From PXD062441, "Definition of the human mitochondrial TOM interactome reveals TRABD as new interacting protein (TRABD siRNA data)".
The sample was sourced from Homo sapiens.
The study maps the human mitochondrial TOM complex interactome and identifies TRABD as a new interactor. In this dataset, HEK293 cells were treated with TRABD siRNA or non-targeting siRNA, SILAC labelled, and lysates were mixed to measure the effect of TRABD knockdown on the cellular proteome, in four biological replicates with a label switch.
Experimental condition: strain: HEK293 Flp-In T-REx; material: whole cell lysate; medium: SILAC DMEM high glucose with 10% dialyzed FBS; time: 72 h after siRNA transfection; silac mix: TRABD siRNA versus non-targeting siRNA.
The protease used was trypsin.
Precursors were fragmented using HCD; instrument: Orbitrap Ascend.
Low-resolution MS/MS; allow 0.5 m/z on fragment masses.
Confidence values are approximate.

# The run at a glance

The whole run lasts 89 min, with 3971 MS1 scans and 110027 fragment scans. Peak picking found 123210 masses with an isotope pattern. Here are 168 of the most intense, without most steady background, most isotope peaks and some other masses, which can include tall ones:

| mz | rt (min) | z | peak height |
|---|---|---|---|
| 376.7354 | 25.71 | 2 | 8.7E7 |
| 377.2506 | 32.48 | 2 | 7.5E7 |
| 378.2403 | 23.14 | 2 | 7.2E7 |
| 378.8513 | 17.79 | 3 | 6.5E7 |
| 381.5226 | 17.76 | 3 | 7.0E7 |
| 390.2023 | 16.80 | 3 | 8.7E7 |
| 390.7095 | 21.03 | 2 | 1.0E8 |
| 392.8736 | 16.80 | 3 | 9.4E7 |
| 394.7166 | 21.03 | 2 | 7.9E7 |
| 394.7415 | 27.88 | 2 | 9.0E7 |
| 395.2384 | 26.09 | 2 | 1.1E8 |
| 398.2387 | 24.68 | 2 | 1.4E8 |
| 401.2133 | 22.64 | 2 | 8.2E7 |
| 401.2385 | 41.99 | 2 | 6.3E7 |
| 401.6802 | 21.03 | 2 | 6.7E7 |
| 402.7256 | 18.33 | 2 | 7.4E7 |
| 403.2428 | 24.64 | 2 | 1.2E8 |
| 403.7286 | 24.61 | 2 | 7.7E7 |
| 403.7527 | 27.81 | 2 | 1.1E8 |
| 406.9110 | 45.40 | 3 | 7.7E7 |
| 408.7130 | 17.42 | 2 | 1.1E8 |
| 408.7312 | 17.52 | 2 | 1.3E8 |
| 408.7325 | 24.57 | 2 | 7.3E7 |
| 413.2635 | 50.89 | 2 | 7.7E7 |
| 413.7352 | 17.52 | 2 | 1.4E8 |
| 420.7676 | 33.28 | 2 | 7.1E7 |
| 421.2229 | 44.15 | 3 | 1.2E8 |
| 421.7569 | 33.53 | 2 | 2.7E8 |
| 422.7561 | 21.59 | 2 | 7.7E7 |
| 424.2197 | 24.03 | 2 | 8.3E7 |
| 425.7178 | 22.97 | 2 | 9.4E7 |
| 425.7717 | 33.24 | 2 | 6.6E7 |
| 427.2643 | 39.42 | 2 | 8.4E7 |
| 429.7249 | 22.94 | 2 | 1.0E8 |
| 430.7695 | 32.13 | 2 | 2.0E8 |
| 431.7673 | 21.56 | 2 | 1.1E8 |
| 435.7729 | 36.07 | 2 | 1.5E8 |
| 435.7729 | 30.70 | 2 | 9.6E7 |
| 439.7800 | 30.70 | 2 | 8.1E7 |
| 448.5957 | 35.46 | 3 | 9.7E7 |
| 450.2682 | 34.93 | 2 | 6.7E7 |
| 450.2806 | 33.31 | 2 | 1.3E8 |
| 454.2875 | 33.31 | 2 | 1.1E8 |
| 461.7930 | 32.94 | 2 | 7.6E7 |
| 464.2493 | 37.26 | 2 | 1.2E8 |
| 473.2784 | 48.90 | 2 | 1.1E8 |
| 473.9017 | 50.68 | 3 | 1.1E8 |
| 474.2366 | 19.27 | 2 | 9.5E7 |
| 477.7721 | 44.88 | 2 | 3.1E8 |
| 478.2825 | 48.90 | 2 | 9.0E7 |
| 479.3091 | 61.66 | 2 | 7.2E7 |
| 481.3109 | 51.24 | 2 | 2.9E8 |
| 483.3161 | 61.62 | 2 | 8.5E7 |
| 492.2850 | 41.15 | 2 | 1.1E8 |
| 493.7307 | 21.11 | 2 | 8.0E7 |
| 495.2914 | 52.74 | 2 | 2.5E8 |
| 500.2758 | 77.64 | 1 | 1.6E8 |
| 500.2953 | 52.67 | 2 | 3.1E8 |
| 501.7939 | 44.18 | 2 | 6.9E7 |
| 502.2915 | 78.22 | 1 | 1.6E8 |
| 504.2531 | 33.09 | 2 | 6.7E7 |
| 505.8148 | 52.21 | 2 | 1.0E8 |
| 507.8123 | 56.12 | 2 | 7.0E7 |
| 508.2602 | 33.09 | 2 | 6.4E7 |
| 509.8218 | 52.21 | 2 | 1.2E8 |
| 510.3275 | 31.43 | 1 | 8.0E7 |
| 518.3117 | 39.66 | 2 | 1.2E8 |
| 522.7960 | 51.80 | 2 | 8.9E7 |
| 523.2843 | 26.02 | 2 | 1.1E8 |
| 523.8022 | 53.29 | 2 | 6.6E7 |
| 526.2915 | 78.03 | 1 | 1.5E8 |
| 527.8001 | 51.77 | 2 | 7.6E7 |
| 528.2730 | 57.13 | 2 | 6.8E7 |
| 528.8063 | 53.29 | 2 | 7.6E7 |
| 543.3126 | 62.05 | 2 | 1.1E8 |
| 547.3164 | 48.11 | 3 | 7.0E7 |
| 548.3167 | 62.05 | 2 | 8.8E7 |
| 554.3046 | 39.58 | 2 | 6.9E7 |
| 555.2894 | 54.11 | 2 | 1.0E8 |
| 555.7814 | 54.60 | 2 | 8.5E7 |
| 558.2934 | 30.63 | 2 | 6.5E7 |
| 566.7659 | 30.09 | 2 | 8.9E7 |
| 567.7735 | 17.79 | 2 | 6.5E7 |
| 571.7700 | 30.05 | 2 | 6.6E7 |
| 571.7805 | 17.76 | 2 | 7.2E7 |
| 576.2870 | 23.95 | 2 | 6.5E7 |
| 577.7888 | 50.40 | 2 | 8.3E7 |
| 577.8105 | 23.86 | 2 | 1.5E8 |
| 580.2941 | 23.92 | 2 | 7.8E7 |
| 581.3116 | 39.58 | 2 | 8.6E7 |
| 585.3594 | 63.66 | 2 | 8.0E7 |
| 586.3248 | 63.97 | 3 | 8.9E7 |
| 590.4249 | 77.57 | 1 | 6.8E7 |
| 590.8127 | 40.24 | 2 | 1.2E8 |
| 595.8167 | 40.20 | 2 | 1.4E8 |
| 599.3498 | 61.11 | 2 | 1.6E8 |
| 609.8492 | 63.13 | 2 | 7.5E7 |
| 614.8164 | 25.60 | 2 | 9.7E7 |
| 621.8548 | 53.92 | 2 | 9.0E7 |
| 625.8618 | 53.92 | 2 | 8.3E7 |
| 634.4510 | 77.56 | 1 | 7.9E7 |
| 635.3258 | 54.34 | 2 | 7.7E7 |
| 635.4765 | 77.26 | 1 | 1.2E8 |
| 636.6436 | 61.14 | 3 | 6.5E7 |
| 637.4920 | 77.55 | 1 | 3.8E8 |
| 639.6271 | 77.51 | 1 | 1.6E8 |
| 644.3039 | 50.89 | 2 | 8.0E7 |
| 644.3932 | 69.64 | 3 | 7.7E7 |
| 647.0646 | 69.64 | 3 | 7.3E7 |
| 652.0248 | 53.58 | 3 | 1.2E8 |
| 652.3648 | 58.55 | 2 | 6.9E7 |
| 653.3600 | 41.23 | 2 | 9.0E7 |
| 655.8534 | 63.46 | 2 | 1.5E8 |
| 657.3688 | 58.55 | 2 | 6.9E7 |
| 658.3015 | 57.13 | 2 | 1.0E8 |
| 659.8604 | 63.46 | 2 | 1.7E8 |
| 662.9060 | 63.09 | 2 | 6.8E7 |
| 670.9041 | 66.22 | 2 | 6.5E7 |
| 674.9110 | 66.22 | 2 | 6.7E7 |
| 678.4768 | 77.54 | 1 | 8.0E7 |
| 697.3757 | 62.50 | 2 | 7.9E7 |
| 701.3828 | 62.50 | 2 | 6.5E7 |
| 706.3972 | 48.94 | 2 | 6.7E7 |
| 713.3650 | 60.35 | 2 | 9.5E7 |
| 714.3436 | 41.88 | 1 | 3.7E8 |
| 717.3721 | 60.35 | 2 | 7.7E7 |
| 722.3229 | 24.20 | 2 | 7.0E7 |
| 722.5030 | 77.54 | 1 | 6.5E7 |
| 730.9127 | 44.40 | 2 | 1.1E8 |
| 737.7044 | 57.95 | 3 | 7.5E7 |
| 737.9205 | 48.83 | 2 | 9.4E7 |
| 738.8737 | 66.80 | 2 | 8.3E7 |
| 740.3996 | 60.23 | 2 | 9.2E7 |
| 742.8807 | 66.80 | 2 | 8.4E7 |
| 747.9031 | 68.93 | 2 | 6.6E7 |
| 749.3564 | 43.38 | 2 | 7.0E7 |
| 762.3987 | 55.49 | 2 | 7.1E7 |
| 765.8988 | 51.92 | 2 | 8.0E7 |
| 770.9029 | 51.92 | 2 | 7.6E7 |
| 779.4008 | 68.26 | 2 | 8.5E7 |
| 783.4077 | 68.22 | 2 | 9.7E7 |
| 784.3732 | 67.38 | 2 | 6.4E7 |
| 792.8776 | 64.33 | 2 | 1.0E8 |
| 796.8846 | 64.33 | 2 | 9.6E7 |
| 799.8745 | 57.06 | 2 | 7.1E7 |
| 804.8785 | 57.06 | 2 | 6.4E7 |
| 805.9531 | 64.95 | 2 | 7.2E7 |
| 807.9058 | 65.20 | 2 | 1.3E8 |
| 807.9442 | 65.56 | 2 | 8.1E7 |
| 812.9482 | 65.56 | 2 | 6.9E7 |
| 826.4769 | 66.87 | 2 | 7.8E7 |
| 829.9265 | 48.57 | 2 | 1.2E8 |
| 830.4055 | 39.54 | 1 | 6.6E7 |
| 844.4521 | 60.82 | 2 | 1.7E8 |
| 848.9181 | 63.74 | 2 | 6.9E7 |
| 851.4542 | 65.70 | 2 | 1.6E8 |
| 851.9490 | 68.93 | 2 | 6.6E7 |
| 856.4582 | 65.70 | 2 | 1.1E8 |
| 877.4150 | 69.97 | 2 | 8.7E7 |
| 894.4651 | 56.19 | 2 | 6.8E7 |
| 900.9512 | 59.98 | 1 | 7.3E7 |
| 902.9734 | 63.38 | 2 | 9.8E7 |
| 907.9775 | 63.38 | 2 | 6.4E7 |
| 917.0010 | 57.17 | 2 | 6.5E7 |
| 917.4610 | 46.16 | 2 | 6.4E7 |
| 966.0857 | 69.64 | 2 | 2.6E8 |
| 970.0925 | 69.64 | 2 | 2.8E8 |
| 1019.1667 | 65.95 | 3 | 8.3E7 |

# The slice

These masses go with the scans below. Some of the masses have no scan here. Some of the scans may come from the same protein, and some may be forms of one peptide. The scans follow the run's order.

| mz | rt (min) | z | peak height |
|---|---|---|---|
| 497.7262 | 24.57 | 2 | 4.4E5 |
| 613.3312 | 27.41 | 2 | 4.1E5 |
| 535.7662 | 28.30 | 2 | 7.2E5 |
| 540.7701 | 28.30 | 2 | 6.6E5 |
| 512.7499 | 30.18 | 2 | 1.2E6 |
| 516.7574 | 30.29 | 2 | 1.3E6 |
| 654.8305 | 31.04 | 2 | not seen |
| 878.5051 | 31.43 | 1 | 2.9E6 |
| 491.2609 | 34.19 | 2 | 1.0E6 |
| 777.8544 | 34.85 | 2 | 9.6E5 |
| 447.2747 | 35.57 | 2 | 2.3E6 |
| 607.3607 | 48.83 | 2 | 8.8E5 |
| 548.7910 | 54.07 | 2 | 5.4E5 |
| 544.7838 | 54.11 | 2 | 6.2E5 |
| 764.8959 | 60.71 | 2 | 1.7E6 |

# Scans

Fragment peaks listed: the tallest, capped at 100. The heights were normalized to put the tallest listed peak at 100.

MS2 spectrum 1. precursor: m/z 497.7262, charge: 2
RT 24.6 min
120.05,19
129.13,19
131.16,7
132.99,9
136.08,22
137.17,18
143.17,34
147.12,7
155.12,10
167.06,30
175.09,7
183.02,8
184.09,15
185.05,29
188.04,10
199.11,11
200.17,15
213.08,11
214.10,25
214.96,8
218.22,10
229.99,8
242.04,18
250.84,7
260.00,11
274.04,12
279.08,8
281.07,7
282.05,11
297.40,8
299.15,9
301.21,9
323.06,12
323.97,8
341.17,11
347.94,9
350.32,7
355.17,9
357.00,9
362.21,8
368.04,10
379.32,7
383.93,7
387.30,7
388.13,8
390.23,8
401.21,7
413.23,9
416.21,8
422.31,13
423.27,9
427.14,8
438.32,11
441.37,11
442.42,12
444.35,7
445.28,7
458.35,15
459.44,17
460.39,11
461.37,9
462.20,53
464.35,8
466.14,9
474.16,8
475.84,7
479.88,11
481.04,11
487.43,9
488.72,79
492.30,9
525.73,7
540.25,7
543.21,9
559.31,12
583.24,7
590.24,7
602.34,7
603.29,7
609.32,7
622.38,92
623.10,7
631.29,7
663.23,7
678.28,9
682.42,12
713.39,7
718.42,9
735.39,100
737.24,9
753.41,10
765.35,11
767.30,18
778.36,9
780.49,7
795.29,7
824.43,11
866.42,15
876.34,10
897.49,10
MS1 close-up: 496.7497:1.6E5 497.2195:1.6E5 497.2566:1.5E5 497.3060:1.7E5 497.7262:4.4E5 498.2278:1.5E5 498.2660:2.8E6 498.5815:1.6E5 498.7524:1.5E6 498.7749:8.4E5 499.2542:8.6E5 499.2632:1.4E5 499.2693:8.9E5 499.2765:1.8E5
Possible peptides:
* QMLC[+57.0215]YNR[+10.0083] [firm]
From: Mitochondrial-processing peptidase subunit beta (PMPCB, O75439)
Fragment annotation: 136.08: Imm-Y; 167.06: y1-H2O; 185.05: y1; 242.04: b2-H2O; 260.00: b2; 299.15: y2; 355.17: b3-H2O; 444.35: y3-H2O; 462.20: y3; 488.72: parent-H2O^2+; 622.38: y4; 678.28: b5-H2O; 735.39: y5; 866.42: y6

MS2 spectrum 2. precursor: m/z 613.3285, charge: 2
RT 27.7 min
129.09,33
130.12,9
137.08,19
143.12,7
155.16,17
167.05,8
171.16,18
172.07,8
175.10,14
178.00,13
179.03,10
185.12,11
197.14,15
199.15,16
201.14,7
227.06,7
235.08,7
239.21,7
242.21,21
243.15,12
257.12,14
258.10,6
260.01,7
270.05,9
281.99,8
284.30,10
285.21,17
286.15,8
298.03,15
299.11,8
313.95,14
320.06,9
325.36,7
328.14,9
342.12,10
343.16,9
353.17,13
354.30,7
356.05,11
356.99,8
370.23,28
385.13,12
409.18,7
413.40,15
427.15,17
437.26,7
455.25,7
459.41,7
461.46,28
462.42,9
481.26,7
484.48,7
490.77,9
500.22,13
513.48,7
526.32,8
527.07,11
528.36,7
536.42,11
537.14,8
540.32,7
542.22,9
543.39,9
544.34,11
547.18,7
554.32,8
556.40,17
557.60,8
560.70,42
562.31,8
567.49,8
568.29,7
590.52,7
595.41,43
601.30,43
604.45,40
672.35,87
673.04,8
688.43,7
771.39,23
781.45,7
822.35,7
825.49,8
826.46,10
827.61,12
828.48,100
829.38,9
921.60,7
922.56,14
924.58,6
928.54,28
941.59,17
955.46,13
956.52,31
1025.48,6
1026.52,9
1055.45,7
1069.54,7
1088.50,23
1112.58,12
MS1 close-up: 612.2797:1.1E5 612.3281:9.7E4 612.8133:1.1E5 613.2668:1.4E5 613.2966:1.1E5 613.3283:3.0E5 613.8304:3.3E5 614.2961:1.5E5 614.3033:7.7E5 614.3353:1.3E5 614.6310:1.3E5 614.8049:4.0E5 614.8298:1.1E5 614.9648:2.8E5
Possible peptides:
* LGGGLGVAGGNSTR[+10.0083] [firm]
From: Mediator of RNA polymerase II transcription subunit 4 (MED4, Q9NPJ6)
Fragment annotation: 143.12: a2; 171.16: b2; 185.12: y1; 257.12: a4; 285.21: b4; 370.23: a5; 437.26: b6-H2O; 455.25: b6; 528.36: y12^2+; 536.42: b7-H2O; 544.34: y5; 554.32: b7; 601.30: y6; 604.45: parent-H2O^2+; 672.35: y7; 771.39: y8; 825.49: a11; 828.48: y9; 829.38: y9 isotope; 922.56: b12-H2O; 924.58: y10-NH3; 941.59: y10; 1112.58: y13

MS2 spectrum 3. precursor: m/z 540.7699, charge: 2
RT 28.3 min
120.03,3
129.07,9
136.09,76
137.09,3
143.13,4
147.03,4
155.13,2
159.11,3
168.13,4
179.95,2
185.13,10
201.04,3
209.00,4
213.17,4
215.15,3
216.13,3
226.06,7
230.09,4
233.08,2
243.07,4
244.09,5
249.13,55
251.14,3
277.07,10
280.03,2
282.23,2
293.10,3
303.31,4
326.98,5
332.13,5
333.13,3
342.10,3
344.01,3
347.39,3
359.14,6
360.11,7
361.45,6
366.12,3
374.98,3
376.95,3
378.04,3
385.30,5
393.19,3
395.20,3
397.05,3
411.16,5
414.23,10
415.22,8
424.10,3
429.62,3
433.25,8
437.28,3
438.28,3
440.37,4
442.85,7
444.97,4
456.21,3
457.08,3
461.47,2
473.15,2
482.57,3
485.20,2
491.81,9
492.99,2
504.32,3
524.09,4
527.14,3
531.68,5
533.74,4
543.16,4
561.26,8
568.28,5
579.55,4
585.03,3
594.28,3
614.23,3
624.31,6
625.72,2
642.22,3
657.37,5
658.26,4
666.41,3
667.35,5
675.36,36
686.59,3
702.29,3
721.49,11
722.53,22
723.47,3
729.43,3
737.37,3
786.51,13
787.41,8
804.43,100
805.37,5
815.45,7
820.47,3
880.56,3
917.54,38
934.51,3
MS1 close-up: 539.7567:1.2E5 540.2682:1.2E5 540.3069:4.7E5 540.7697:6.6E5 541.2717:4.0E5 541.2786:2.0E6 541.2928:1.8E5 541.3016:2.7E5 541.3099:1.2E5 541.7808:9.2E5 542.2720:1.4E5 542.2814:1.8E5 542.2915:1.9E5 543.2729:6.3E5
Possible peptides:
* YLENQTFR[+10.0083] [firm]
From: Kinesin-like protein KIF2A (KIF2A, O00139)
Fragment annotation: 120.03: Imm-F; 168.13: y1-NH3; 185.13: y1; 249.13: a2; 277.07: b2; 332.13: y2; 433.25: y3; 561.26: y4; 657.37: y5-H2O; 675.36: y5; 804.43: y6; 805.37: y6 isotope; 917.54: y7

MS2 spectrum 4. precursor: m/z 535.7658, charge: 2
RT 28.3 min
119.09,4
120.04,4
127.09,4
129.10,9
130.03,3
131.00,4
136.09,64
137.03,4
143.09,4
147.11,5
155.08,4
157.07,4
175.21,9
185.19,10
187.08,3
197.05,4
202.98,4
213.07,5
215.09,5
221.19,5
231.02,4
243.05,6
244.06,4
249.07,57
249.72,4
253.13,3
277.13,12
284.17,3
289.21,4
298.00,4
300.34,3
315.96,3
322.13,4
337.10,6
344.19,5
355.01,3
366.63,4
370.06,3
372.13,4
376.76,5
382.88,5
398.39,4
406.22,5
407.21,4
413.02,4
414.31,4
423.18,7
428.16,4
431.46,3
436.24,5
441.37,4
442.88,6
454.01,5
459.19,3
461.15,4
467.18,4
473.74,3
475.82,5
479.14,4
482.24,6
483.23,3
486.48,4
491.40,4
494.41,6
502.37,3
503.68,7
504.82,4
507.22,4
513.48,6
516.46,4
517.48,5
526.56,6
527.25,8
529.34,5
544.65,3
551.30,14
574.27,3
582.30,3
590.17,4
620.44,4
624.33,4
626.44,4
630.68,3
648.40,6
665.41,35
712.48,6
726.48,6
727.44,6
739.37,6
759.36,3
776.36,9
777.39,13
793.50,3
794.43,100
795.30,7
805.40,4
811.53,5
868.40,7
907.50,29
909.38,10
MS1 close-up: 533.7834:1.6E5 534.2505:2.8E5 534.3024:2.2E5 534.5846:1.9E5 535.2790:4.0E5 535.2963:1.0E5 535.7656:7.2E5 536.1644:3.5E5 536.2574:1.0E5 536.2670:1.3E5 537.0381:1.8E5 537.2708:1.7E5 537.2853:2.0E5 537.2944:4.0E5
Against scan 3, the neutral mass is about 10.01 Da lighter. The peaks in common include that scan's b2. Shifted by that mass: scan 3's y1 to 175.21, y2 to 322.13, y3 to 423.18, y4 to 551.30, y5 to 665.41.
Possible peptides:
* YLENQTFR [firm]
From: Kinesin-like protein KIF2A (KIF2A, O00139)
Fragment annotation: 120.04: Imm-F; 175.21: y1; 249.07: a2; 277.13: b2; 322.13: y2; 423.18: y3; 551.30: y4; 665.41: y5; 776.36: y6-H2O; 777.39: y6-NH3; 794.43: y6; 795.30: y6 isotope; 907.50: y7

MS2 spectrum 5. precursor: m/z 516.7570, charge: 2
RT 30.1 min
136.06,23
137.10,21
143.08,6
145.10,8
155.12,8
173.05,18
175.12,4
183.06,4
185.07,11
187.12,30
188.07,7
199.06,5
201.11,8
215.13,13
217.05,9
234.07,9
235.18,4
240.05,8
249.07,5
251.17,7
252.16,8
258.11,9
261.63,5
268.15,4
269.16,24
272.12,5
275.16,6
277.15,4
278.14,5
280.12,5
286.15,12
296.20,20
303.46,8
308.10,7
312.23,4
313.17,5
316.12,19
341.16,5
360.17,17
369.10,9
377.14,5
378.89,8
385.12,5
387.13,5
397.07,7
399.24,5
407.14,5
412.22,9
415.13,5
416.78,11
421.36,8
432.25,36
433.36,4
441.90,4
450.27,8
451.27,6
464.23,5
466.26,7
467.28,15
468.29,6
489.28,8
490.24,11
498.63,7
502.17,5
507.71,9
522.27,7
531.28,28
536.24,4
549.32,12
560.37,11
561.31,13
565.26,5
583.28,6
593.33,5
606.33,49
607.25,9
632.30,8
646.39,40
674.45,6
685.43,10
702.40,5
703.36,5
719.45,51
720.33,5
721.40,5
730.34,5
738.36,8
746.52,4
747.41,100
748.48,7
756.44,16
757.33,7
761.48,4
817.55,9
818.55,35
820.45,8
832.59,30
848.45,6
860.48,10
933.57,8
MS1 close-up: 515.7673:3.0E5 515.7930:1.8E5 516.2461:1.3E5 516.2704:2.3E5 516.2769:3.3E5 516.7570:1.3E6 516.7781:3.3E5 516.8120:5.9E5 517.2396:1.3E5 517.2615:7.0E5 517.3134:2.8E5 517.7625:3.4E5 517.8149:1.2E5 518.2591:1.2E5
Possible peptides:
* DGLTDVYNK[+8.0142] [firm]
From: Acetyl-CoA acetyltransferase, mitochondrial (ACAT1, P24752)
Fragment annotation: 136.06: Imm-Y; 145.10: a2; 155.12: y1; 173.05: b2; 251.17: y2-H2O; 252.16: y2-NH3; 258.11: a3; 268.15: b3-H2O; 269.16: y2; 286.15: b3; 369.10: b4-H2O; 387.13: b4; 432.25: y3; 433.36: y3 isotope; 502.17: b5; 507.71: parent-H2O^2+; 531.28: y4; 583.28: b6-H2O; 646.39: y5; 730.34: y6-NH3; 747.41: y6; 748.48: y6 isotope; 860.48: y7

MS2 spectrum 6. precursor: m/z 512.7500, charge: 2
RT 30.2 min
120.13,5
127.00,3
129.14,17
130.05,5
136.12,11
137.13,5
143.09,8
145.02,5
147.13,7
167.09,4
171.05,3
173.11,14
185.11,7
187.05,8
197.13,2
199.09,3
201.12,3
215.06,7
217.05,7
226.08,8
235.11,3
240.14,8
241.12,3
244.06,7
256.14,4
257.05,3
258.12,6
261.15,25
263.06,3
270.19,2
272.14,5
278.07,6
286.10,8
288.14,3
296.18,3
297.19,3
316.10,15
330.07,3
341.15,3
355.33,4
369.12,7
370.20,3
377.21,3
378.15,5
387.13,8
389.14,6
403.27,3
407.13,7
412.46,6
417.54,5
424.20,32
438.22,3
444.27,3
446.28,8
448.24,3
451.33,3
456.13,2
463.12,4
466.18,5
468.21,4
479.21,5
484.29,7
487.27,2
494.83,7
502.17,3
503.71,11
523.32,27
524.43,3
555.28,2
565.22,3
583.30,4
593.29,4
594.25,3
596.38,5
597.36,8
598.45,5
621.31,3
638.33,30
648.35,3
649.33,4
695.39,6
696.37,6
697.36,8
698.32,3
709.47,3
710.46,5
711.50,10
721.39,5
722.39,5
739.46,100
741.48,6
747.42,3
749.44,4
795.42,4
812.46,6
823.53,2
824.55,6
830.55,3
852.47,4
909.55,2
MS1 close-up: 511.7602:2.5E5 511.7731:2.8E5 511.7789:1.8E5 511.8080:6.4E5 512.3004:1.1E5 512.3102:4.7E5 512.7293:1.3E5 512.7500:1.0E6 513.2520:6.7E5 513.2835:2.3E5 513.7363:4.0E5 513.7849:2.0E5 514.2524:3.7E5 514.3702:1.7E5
Against scan 5, the neutral mass is about 8.01 Da lighter. The peaks in common include that scan's b2, b3, b4 and b5. Moved by the same mass: scan 5's y1 to 147.13, y2 to 261.15, y3 to 424.20, y4 to 523.32, y5 to 638.33.
Possible peptides:
* DGLTDVYNK [firm]
From: Acetyl-CoA acetyltransferase, mitochondrial (ACAT1, P24752)
Fragment annotation: 129.14: y1-H2O; 136.12: Imm-Y; 145.02: a2; 147.13: y1; 173.11: b2; 258.12: a3; 261.15: y2; 286.10: b3; 387.13: b4; 424.20: y3; 446.28: y8-H2O^2+; 484.29: b5-H2O; 502.17: b5; 503.71: parent-H2O^2+; 523.32: y4; 524.43: y4 isotope; 583.30: b6-H2O; 621.31: y5-NH3; 638.33: y5; 721.39: y6-H2O; 739.46: y6; 852.47: y7; 909.55: y8

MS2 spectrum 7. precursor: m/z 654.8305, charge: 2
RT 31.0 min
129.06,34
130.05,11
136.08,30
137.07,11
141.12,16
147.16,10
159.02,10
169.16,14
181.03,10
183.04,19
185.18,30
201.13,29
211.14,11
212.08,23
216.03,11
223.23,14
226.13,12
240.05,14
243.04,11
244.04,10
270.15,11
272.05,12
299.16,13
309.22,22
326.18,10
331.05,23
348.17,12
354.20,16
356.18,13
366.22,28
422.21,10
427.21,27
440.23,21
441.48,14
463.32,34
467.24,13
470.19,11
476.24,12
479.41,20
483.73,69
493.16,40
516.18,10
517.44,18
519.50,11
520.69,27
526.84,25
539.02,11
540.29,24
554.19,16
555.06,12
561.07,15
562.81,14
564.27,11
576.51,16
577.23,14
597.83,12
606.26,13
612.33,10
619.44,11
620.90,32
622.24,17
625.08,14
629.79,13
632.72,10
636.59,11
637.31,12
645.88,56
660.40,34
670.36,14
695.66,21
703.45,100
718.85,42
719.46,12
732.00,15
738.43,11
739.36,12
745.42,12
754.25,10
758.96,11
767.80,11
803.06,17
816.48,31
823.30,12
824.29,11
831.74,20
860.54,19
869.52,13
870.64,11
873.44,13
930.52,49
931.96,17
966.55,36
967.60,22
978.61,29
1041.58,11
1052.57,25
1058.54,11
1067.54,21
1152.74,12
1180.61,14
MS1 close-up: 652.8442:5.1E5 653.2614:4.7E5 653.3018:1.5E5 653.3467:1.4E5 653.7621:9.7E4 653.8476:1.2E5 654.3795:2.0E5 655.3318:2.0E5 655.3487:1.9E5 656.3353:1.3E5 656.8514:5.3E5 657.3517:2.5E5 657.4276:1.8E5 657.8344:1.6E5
Possible peptides:
* YSQNIYIQNR[+10.0083] [firm]
From: Plakophilin-2 (PKP2, Q99959)
Fragment annotation: 185.18: y1; 299.16: y2; 427.21: y3; 476.24: b4-NH3; 493.16: b4; 540.29: y4; 606.26: b5; 645.88: parent-H2O^2+; 703.45: y5; 816.48: y6; 930.52: y7; 1041.58: y8-NH3; 1058.54: y8

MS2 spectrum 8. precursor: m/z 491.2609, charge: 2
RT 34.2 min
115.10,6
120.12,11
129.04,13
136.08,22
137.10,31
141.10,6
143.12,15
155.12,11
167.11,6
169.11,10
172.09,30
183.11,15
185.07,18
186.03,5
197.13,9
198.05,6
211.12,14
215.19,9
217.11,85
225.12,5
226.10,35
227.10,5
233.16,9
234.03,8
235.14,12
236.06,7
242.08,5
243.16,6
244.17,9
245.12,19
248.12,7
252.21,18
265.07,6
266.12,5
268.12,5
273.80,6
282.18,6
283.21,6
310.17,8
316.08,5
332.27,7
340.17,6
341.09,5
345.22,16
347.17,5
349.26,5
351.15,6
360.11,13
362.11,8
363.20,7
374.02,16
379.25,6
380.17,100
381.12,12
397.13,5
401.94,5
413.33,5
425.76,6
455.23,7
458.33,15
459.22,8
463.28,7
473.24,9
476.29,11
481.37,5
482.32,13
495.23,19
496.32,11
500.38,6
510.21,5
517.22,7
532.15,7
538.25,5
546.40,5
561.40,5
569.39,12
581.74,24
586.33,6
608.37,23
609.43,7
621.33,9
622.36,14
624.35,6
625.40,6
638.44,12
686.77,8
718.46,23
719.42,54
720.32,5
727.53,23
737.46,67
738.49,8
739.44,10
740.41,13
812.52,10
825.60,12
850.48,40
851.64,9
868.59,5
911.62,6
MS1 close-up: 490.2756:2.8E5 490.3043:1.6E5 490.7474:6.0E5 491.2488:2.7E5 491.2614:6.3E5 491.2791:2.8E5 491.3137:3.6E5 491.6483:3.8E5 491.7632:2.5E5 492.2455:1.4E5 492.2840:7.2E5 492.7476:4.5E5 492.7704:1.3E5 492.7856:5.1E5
Possible peptides:
* MLEIDPQK[+8.0142] [firm]
From: Acetyl-CoA acetyltransferase, mitochondrial (ACAT1, P24752)
Fragment annotation: 137.10: y1-H2O; 155.12: y1; 217.11: a2; 245.12: b2; 248.12: y4^2+; 283.21: y2; 374.02: b3; 380.17: y3; 381.12: y3 isotope; 425.76: y7^2+; 482.32: parent-H2O^2+; 495.23: y4; 608.37: y5; 609.43: y5 isotope; 737.46: y6; 738.49: y6 isotope; 850.48: y7; 851.64: y7 isotope

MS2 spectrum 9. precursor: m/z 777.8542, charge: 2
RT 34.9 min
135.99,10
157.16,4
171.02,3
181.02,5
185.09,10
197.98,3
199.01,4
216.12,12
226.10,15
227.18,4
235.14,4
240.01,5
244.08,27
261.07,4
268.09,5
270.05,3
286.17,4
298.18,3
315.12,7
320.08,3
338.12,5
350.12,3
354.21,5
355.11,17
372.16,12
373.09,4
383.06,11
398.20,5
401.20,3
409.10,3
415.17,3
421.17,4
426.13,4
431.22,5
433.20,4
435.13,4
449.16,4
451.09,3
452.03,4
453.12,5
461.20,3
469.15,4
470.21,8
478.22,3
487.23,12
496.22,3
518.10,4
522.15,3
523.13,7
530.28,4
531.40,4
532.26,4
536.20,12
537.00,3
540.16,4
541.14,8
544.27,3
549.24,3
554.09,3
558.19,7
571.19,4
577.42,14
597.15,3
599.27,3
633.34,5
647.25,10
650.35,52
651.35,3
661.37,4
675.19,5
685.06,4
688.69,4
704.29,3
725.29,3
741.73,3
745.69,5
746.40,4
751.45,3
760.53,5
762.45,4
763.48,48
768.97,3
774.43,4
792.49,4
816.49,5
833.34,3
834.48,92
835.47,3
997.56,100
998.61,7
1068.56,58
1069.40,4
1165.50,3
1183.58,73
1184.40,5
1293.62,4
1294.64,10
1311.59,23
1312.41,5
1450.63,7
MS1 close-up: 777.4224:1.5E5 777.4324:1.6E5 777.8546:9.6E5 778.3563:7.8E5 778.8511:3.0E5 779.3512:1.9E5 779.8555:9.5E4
Possible peptides:
* NEQDAYAINSYTR[+10.0083] [firm]
From: Acetyl-CoA acetyltransferase, mitochondrial (ACAT1, P24752)
Fragment annotation: 135.99: Imm-Y; 185.09: y1; 216.12: a2; 226.10: b2-H2O; 244.08: b2; 286.17: y2; 354.21: b3-H2O; 355.11: b3-NH3; 372.16: b3; 373.09: b3 isotope; 431.22: y3-H2O; 449.16: y3; 469.15: b4-H2O; 470.21: b4-NH3; 487.23: b4; 530.28: a5; 536.20: y4; 537.00: y4 isotope; 540.16: b5-H2O; 541.14: b5-NH3; 558.19: b5; 633.34: y5-NH3; 647.25: y11-H2O^2+; 650.35: y5; 651.35: y5 isotope; 704.29: b6-NH3; 746.40: y6-NH3; 763.48: y6; 816.49: y7-H2O; 834.48: y7; 835.47: y7 isotope; 997.56: y8; 998.61: y8 isotope; 1068.56: y9; 1069.40: y9 isotope; 1165.50: y10-H2O; 1183.58: y10; 1184.40: y10 isotope; 1293.62: y11-H2O; 1294.64: y11-NH3; 1311.59: y11; 1312.41: y11 isotope

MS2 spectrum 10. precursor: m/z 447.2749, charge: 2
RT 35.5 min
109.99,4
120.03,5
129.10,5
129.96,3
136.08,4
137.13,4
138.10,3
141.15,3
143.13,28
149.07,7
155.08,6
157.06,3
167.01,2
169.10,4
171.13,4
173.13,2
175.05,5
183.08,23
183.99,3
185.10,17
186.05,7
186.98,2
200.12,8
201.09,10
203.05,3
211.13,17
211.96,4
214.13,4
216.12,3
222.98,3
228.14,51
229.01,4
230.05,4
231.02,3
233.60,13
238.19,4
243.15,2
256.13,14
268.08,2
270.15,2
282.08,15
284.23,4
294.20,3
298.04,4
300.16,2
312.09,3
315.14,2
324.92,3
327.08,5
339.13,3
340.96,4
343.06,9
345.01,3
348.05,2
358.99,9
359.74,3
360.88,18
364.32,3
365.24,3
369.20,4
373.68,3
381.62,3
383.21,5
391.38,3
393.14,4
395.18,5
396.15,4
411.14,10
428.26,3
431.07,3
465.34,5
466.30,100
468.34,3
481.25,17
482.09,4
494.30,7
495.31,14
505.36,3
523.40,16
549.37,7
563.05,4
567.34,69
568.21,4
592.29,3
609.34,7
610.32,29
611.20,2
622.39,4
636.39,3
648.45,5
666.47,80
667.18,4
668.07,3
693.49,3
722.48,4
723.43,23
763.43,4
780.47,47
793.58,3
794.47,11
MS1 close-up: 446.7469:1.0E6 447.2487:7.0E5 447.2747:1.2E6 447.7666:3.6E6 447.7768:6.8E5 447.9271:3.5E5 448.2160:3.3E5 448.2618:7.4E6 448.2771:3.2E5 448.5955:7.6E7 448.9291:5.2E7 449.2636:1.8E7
Possible peptides:
* LNVTPLAR[+10.0083] [firm]
From: Acetyl-CoA acetyltransferase, mitochondrial (ACAT1, P24752)
Fragment annotation: 185.10: y1; 200.12: a2; 211.13: b2-NH3; 228.14: b2; 233.60: y4^2+; 238.19: y2-H2O; 256.13: y2; 369.20: y3; 411.14: b4-NH3; 428.26: b4; 466.30: y4; 549.37: y5-H2O; 567.34: y5; 568.21: y5 isotope; 648.45: y6-H2O; 666.47: y6; 763.43: y7-NH3; 780.47: y7

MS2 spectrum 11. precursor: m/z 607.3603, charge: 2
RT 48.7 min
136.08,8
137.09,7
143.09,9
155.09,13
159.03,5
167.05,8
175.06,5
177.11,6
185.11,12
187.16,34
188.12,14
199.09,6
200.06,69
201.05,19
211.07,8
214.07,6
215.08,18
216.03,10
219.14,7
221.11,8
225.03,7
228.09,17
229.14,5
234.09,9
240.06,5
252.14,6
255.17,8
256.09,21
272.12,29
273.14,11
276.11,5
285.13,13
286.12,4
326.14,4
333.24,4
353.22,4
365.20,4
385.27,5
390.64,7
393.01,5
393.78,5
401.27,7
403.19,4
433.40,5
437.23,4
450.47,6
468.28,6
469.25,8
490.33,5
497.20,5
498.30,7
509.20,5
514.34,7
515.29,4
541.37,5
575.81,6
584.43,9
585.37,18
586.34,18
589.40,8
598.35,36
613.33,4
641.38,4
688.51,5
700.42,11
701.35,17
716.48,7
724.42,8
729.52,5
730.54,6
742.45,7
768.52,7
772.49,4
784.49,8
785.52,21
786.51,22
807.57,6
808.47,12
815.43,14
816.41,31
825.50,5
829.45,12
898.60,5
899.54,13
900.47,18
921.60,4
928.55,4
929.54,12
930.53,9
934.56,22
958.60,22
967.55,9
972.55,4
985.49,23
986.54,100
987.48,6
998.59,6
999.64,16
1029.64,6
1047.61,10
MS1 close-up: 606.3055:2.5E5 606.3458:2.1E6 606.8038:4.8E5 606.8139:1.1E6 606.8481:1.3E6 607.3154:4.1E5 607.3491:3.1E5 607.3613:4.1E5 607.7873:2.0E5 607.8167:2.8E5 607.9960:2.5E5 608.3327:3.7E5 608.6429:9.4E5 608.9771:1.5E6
Possible peptides:
* R[+10.0083]IPIPELEAR[+10.0083] [fair]
From: Mitochondrial-processing peptidase subunit beta (PMPCB, O75439), if the peptide is right
Fragment annotation: 185.11: y1; 252.14: a2; 256.09: y2; 385.27: y3; 490.33: b4; 498.30: y4; 598.35: parent-H2O^2+; 716.48: b6; 724.42: y6; 829.45: b7; 934.56: y8; 958.60: b8; 1047.61: y9

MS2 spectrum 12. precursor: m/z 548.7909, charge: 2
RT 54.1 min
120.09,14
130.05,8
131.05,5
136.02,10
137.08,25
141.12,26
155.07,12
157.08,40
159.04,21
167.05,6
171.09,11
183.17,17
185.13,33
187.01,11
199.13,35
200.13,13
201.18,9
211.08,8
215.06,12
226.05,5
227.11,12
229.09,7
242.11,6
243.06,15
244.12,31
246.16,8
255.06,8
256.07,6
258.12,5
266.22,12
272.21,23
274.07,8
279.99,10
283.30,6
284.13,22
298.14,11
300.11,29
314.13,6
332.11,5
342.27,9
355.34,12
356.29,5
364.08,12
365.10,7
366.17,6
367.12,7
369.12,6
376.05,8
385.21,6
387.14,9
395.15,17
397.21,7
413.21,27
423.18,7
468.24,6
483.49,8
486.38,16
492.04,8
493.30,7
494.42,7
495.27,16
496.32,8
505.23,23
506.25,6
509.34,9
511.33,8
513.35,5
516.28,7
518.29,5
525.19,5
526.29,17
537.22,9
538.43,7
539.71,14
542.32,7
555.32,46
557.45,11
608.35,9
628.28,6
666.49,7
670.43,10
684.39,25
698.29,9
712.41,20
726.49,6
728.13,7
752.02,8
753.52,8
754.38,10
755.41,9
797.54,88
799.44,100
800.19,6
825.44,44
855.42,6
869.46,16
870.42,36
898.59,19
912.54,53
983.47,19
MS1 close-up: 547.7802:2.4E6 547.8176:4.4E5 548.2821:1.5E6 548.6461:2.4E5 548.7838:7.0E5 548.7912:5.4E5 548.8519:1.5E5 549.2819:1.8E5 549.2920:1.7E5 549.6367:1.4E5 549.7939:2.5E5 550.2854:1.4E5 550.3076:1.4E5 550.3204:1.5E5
Possible peptides:
* SPLSWIEEK[+8.0142] [firm]
From: Biliverdin reductase A (BLVRA, P53004)
Fragment annotation: 137.08: y1-H2O; 155.07: y1; 157.08: a2; 159.04: Imm-W; 167.05: b2-H2O; 185.13: b2; 266.22: y2-H2O; 284.13: y2; 298.14: b3; 367.12: b4-H2O; 385.21: b4; 413.21: y3; 526.29: y4; 539.71: parent-H2O^2+; 684.39: b6; 712.41: y5; 799.44: y6; 912.54: y7

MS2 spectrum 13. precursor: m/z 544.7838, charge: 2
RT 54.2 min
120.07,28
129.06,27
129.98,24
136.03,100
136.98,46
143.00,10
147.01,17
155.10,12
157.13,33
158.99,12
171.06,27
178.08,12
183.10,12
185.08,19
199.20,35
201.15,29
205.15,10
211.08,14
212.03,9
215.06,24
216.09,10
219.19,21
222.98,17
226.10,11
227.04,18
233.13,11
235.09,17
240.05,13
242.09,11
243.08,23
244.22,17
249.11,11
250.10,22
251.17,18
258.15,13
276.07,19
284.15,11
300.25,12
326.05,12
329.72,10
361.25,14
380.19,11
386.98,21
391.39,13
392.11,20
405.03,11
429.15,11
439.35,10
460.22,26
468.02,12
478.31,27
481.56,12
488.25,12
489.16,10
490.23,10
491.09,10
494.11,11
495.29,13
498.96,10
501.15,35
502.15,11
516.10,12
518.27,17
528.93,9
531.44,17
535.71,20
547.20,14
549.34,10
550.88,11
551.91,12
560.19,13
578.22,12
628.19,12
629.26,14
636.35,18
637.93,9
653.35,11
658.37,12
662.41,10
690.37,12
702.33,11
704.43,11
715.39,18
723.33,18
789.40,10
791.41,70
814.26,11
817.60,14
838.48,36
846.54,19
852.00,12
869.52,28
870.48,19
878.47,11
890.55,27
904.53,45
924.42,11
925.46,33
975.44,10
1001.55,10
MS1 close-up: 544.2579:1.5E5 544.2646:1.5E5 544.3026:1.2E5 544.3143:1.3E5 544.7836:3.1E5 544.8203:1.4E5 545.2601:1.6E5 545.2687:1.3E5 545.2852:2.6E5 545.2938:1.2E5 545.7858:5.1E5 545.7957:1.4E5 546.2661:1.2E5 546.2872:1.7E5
Relative to scan 12, this peptide measures about 8.01 Da lighter. The peaks in common include scan 12's b2. Shifted by that mass: scan 12's y1 to 147.01, y2 to 276.07, y3 to 405.03, y4 to 518.27, y5 to 704.43.
Possible peptides:
* SPLSWIEEK [firm]
From: Biliverdin reductase A (BLVRA, P53004)
Fragment annotation: 129.06: y1-H2O; 147.01: y1; 157.13: a2; 158.99: Imm-W; 185.08: b2; 276.07: y2; 405.03: y3; 501.15: y8^2+; 518.27: y4; 535.71: parent-H2O^2+; 704.43: y5; 791.41: y6; 904.53: y7; 924.42: b8-H2O; 1001.55: y8

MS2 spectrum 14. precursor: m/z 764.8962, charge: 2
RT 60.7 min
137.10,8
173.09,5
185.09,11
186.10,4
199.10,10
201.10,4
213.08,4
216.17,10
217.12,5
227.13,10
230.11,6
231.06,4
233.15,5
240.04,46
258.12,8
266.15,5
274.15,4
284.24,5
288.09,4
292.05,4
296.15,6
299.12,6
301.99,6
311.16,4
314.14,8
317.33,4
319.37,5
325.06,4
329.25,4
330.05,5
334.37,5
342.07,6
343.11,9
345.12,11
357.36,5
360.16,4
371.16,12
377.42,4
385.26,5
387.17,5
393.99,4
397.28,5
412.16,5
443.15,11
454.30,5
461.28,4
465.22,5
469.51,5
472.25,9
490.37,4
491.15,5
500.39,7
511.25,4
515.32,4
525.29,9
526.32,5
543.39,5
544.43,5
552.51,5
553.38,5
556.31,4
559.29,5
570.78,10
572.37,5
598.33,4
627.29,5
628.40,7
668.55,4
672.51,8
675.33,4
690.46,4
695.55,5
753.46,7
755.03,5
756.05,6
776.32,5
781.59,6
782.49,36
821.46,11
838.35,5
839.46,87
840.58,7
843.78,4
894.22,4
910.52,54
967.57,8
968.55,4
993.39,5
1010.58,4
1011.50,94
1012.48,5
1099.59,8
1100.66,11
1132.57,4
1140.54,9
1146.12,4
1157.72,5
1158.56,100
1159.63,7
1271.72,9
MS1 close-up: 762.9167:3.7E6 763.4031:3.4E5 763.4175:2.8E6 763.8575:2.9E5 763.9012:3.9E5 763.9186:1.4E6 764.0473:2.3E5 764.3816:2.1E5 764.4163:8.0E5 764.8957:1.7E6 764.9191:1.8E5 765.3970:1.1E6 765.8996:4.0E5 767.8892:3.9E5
Possible peptides:
* GSLLFTAGPLEEER[+10.0083] [firm]
From: Biliverdin reductase A (BLVRA, P53004)
Fragment annotation: 185.09: y1; 230.11: a3; 240.04: b3-H2O; 258.12: b3; 296.15: y2-H2O; 314.14: y2; 343.11: a4; 371.16: b4; 443.15: y3; 490.37: a5; 500.39: b5-H2O; 570.78: y10-H2O^2+; 572.37: y4; 690.46: b7; 782.49: y6; 821.46: y7-H2O; 839.46: y7; 840.58: y7 isotope; 910.52: y8; 993.39: y9-H2O; 1011.50: y9; 1012.48: y9 isotope; 1140.54: y10-H2O; 1158.56: y10; 1159.63: y10 isotope; 1271.72: y11

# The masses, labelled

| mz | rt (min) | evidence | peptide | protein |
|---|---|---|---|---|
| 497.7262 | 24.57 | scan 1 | QMLC[+57.0215]YNR[+10.0083] | PMPCB |
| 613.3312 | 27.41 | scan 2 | LGGGLGVAGGNSTR[+10.0083] | MED4 |
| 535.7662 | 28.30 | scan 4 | YLENQTFR | KIF2A |
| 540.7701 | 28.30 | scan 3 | YLENQTFR[+10.0083] | KIF2A |
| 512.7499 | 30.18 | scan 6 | DGLTDVYNK | ACAT1 |
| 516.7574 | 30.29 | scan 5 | DGLTDVYNK[+8.0142] | ACAT1 |
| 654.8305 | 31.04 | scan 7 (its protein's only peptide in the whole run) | YSQNIYIQNR[+10.0083] | PKP2 (rests on one peptide) |
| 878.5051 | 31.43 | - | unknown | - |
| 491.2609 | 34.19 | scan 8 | MLEIDPQK[+8.0142] | ACAT1 |
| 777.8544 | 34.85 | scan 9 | NEQDAYAINSYTR[+10.0083] | ACAT1 |
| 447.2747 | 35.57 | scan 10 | LNVTPLAR[+10.0083] | ACAT1 |
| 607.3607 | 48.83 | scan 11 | R[+10.0083]IPIPELEAR[+10.0083] (uncertain) | PMPCB, if the peptide is right |
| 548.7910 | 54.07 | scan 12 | SPLSWIEEK[+8.0142] | BLVRA |
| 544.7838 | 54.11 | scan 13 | SPLSWIEEK | BLVRA |
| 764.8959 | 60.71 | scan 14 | GSLLFTAGPLEEER[+10.0083] | BLVRA |

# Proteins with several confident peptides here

- Scans 5, 6, 8, 9 and 10: 4 peptides of Acetyl-CoA acetyltransferase, mitochondrial (ACAT1, P24752). These scans cover residues 182-190, 209-221, 304-311 and 366-373 of its 427 residues.
- Scans 12, 13 and 14: 2 peptides of Biliverdin reductase A (BLVRA, P53004). These scans cover residues 148-161 and 211-219 of its 296 residues.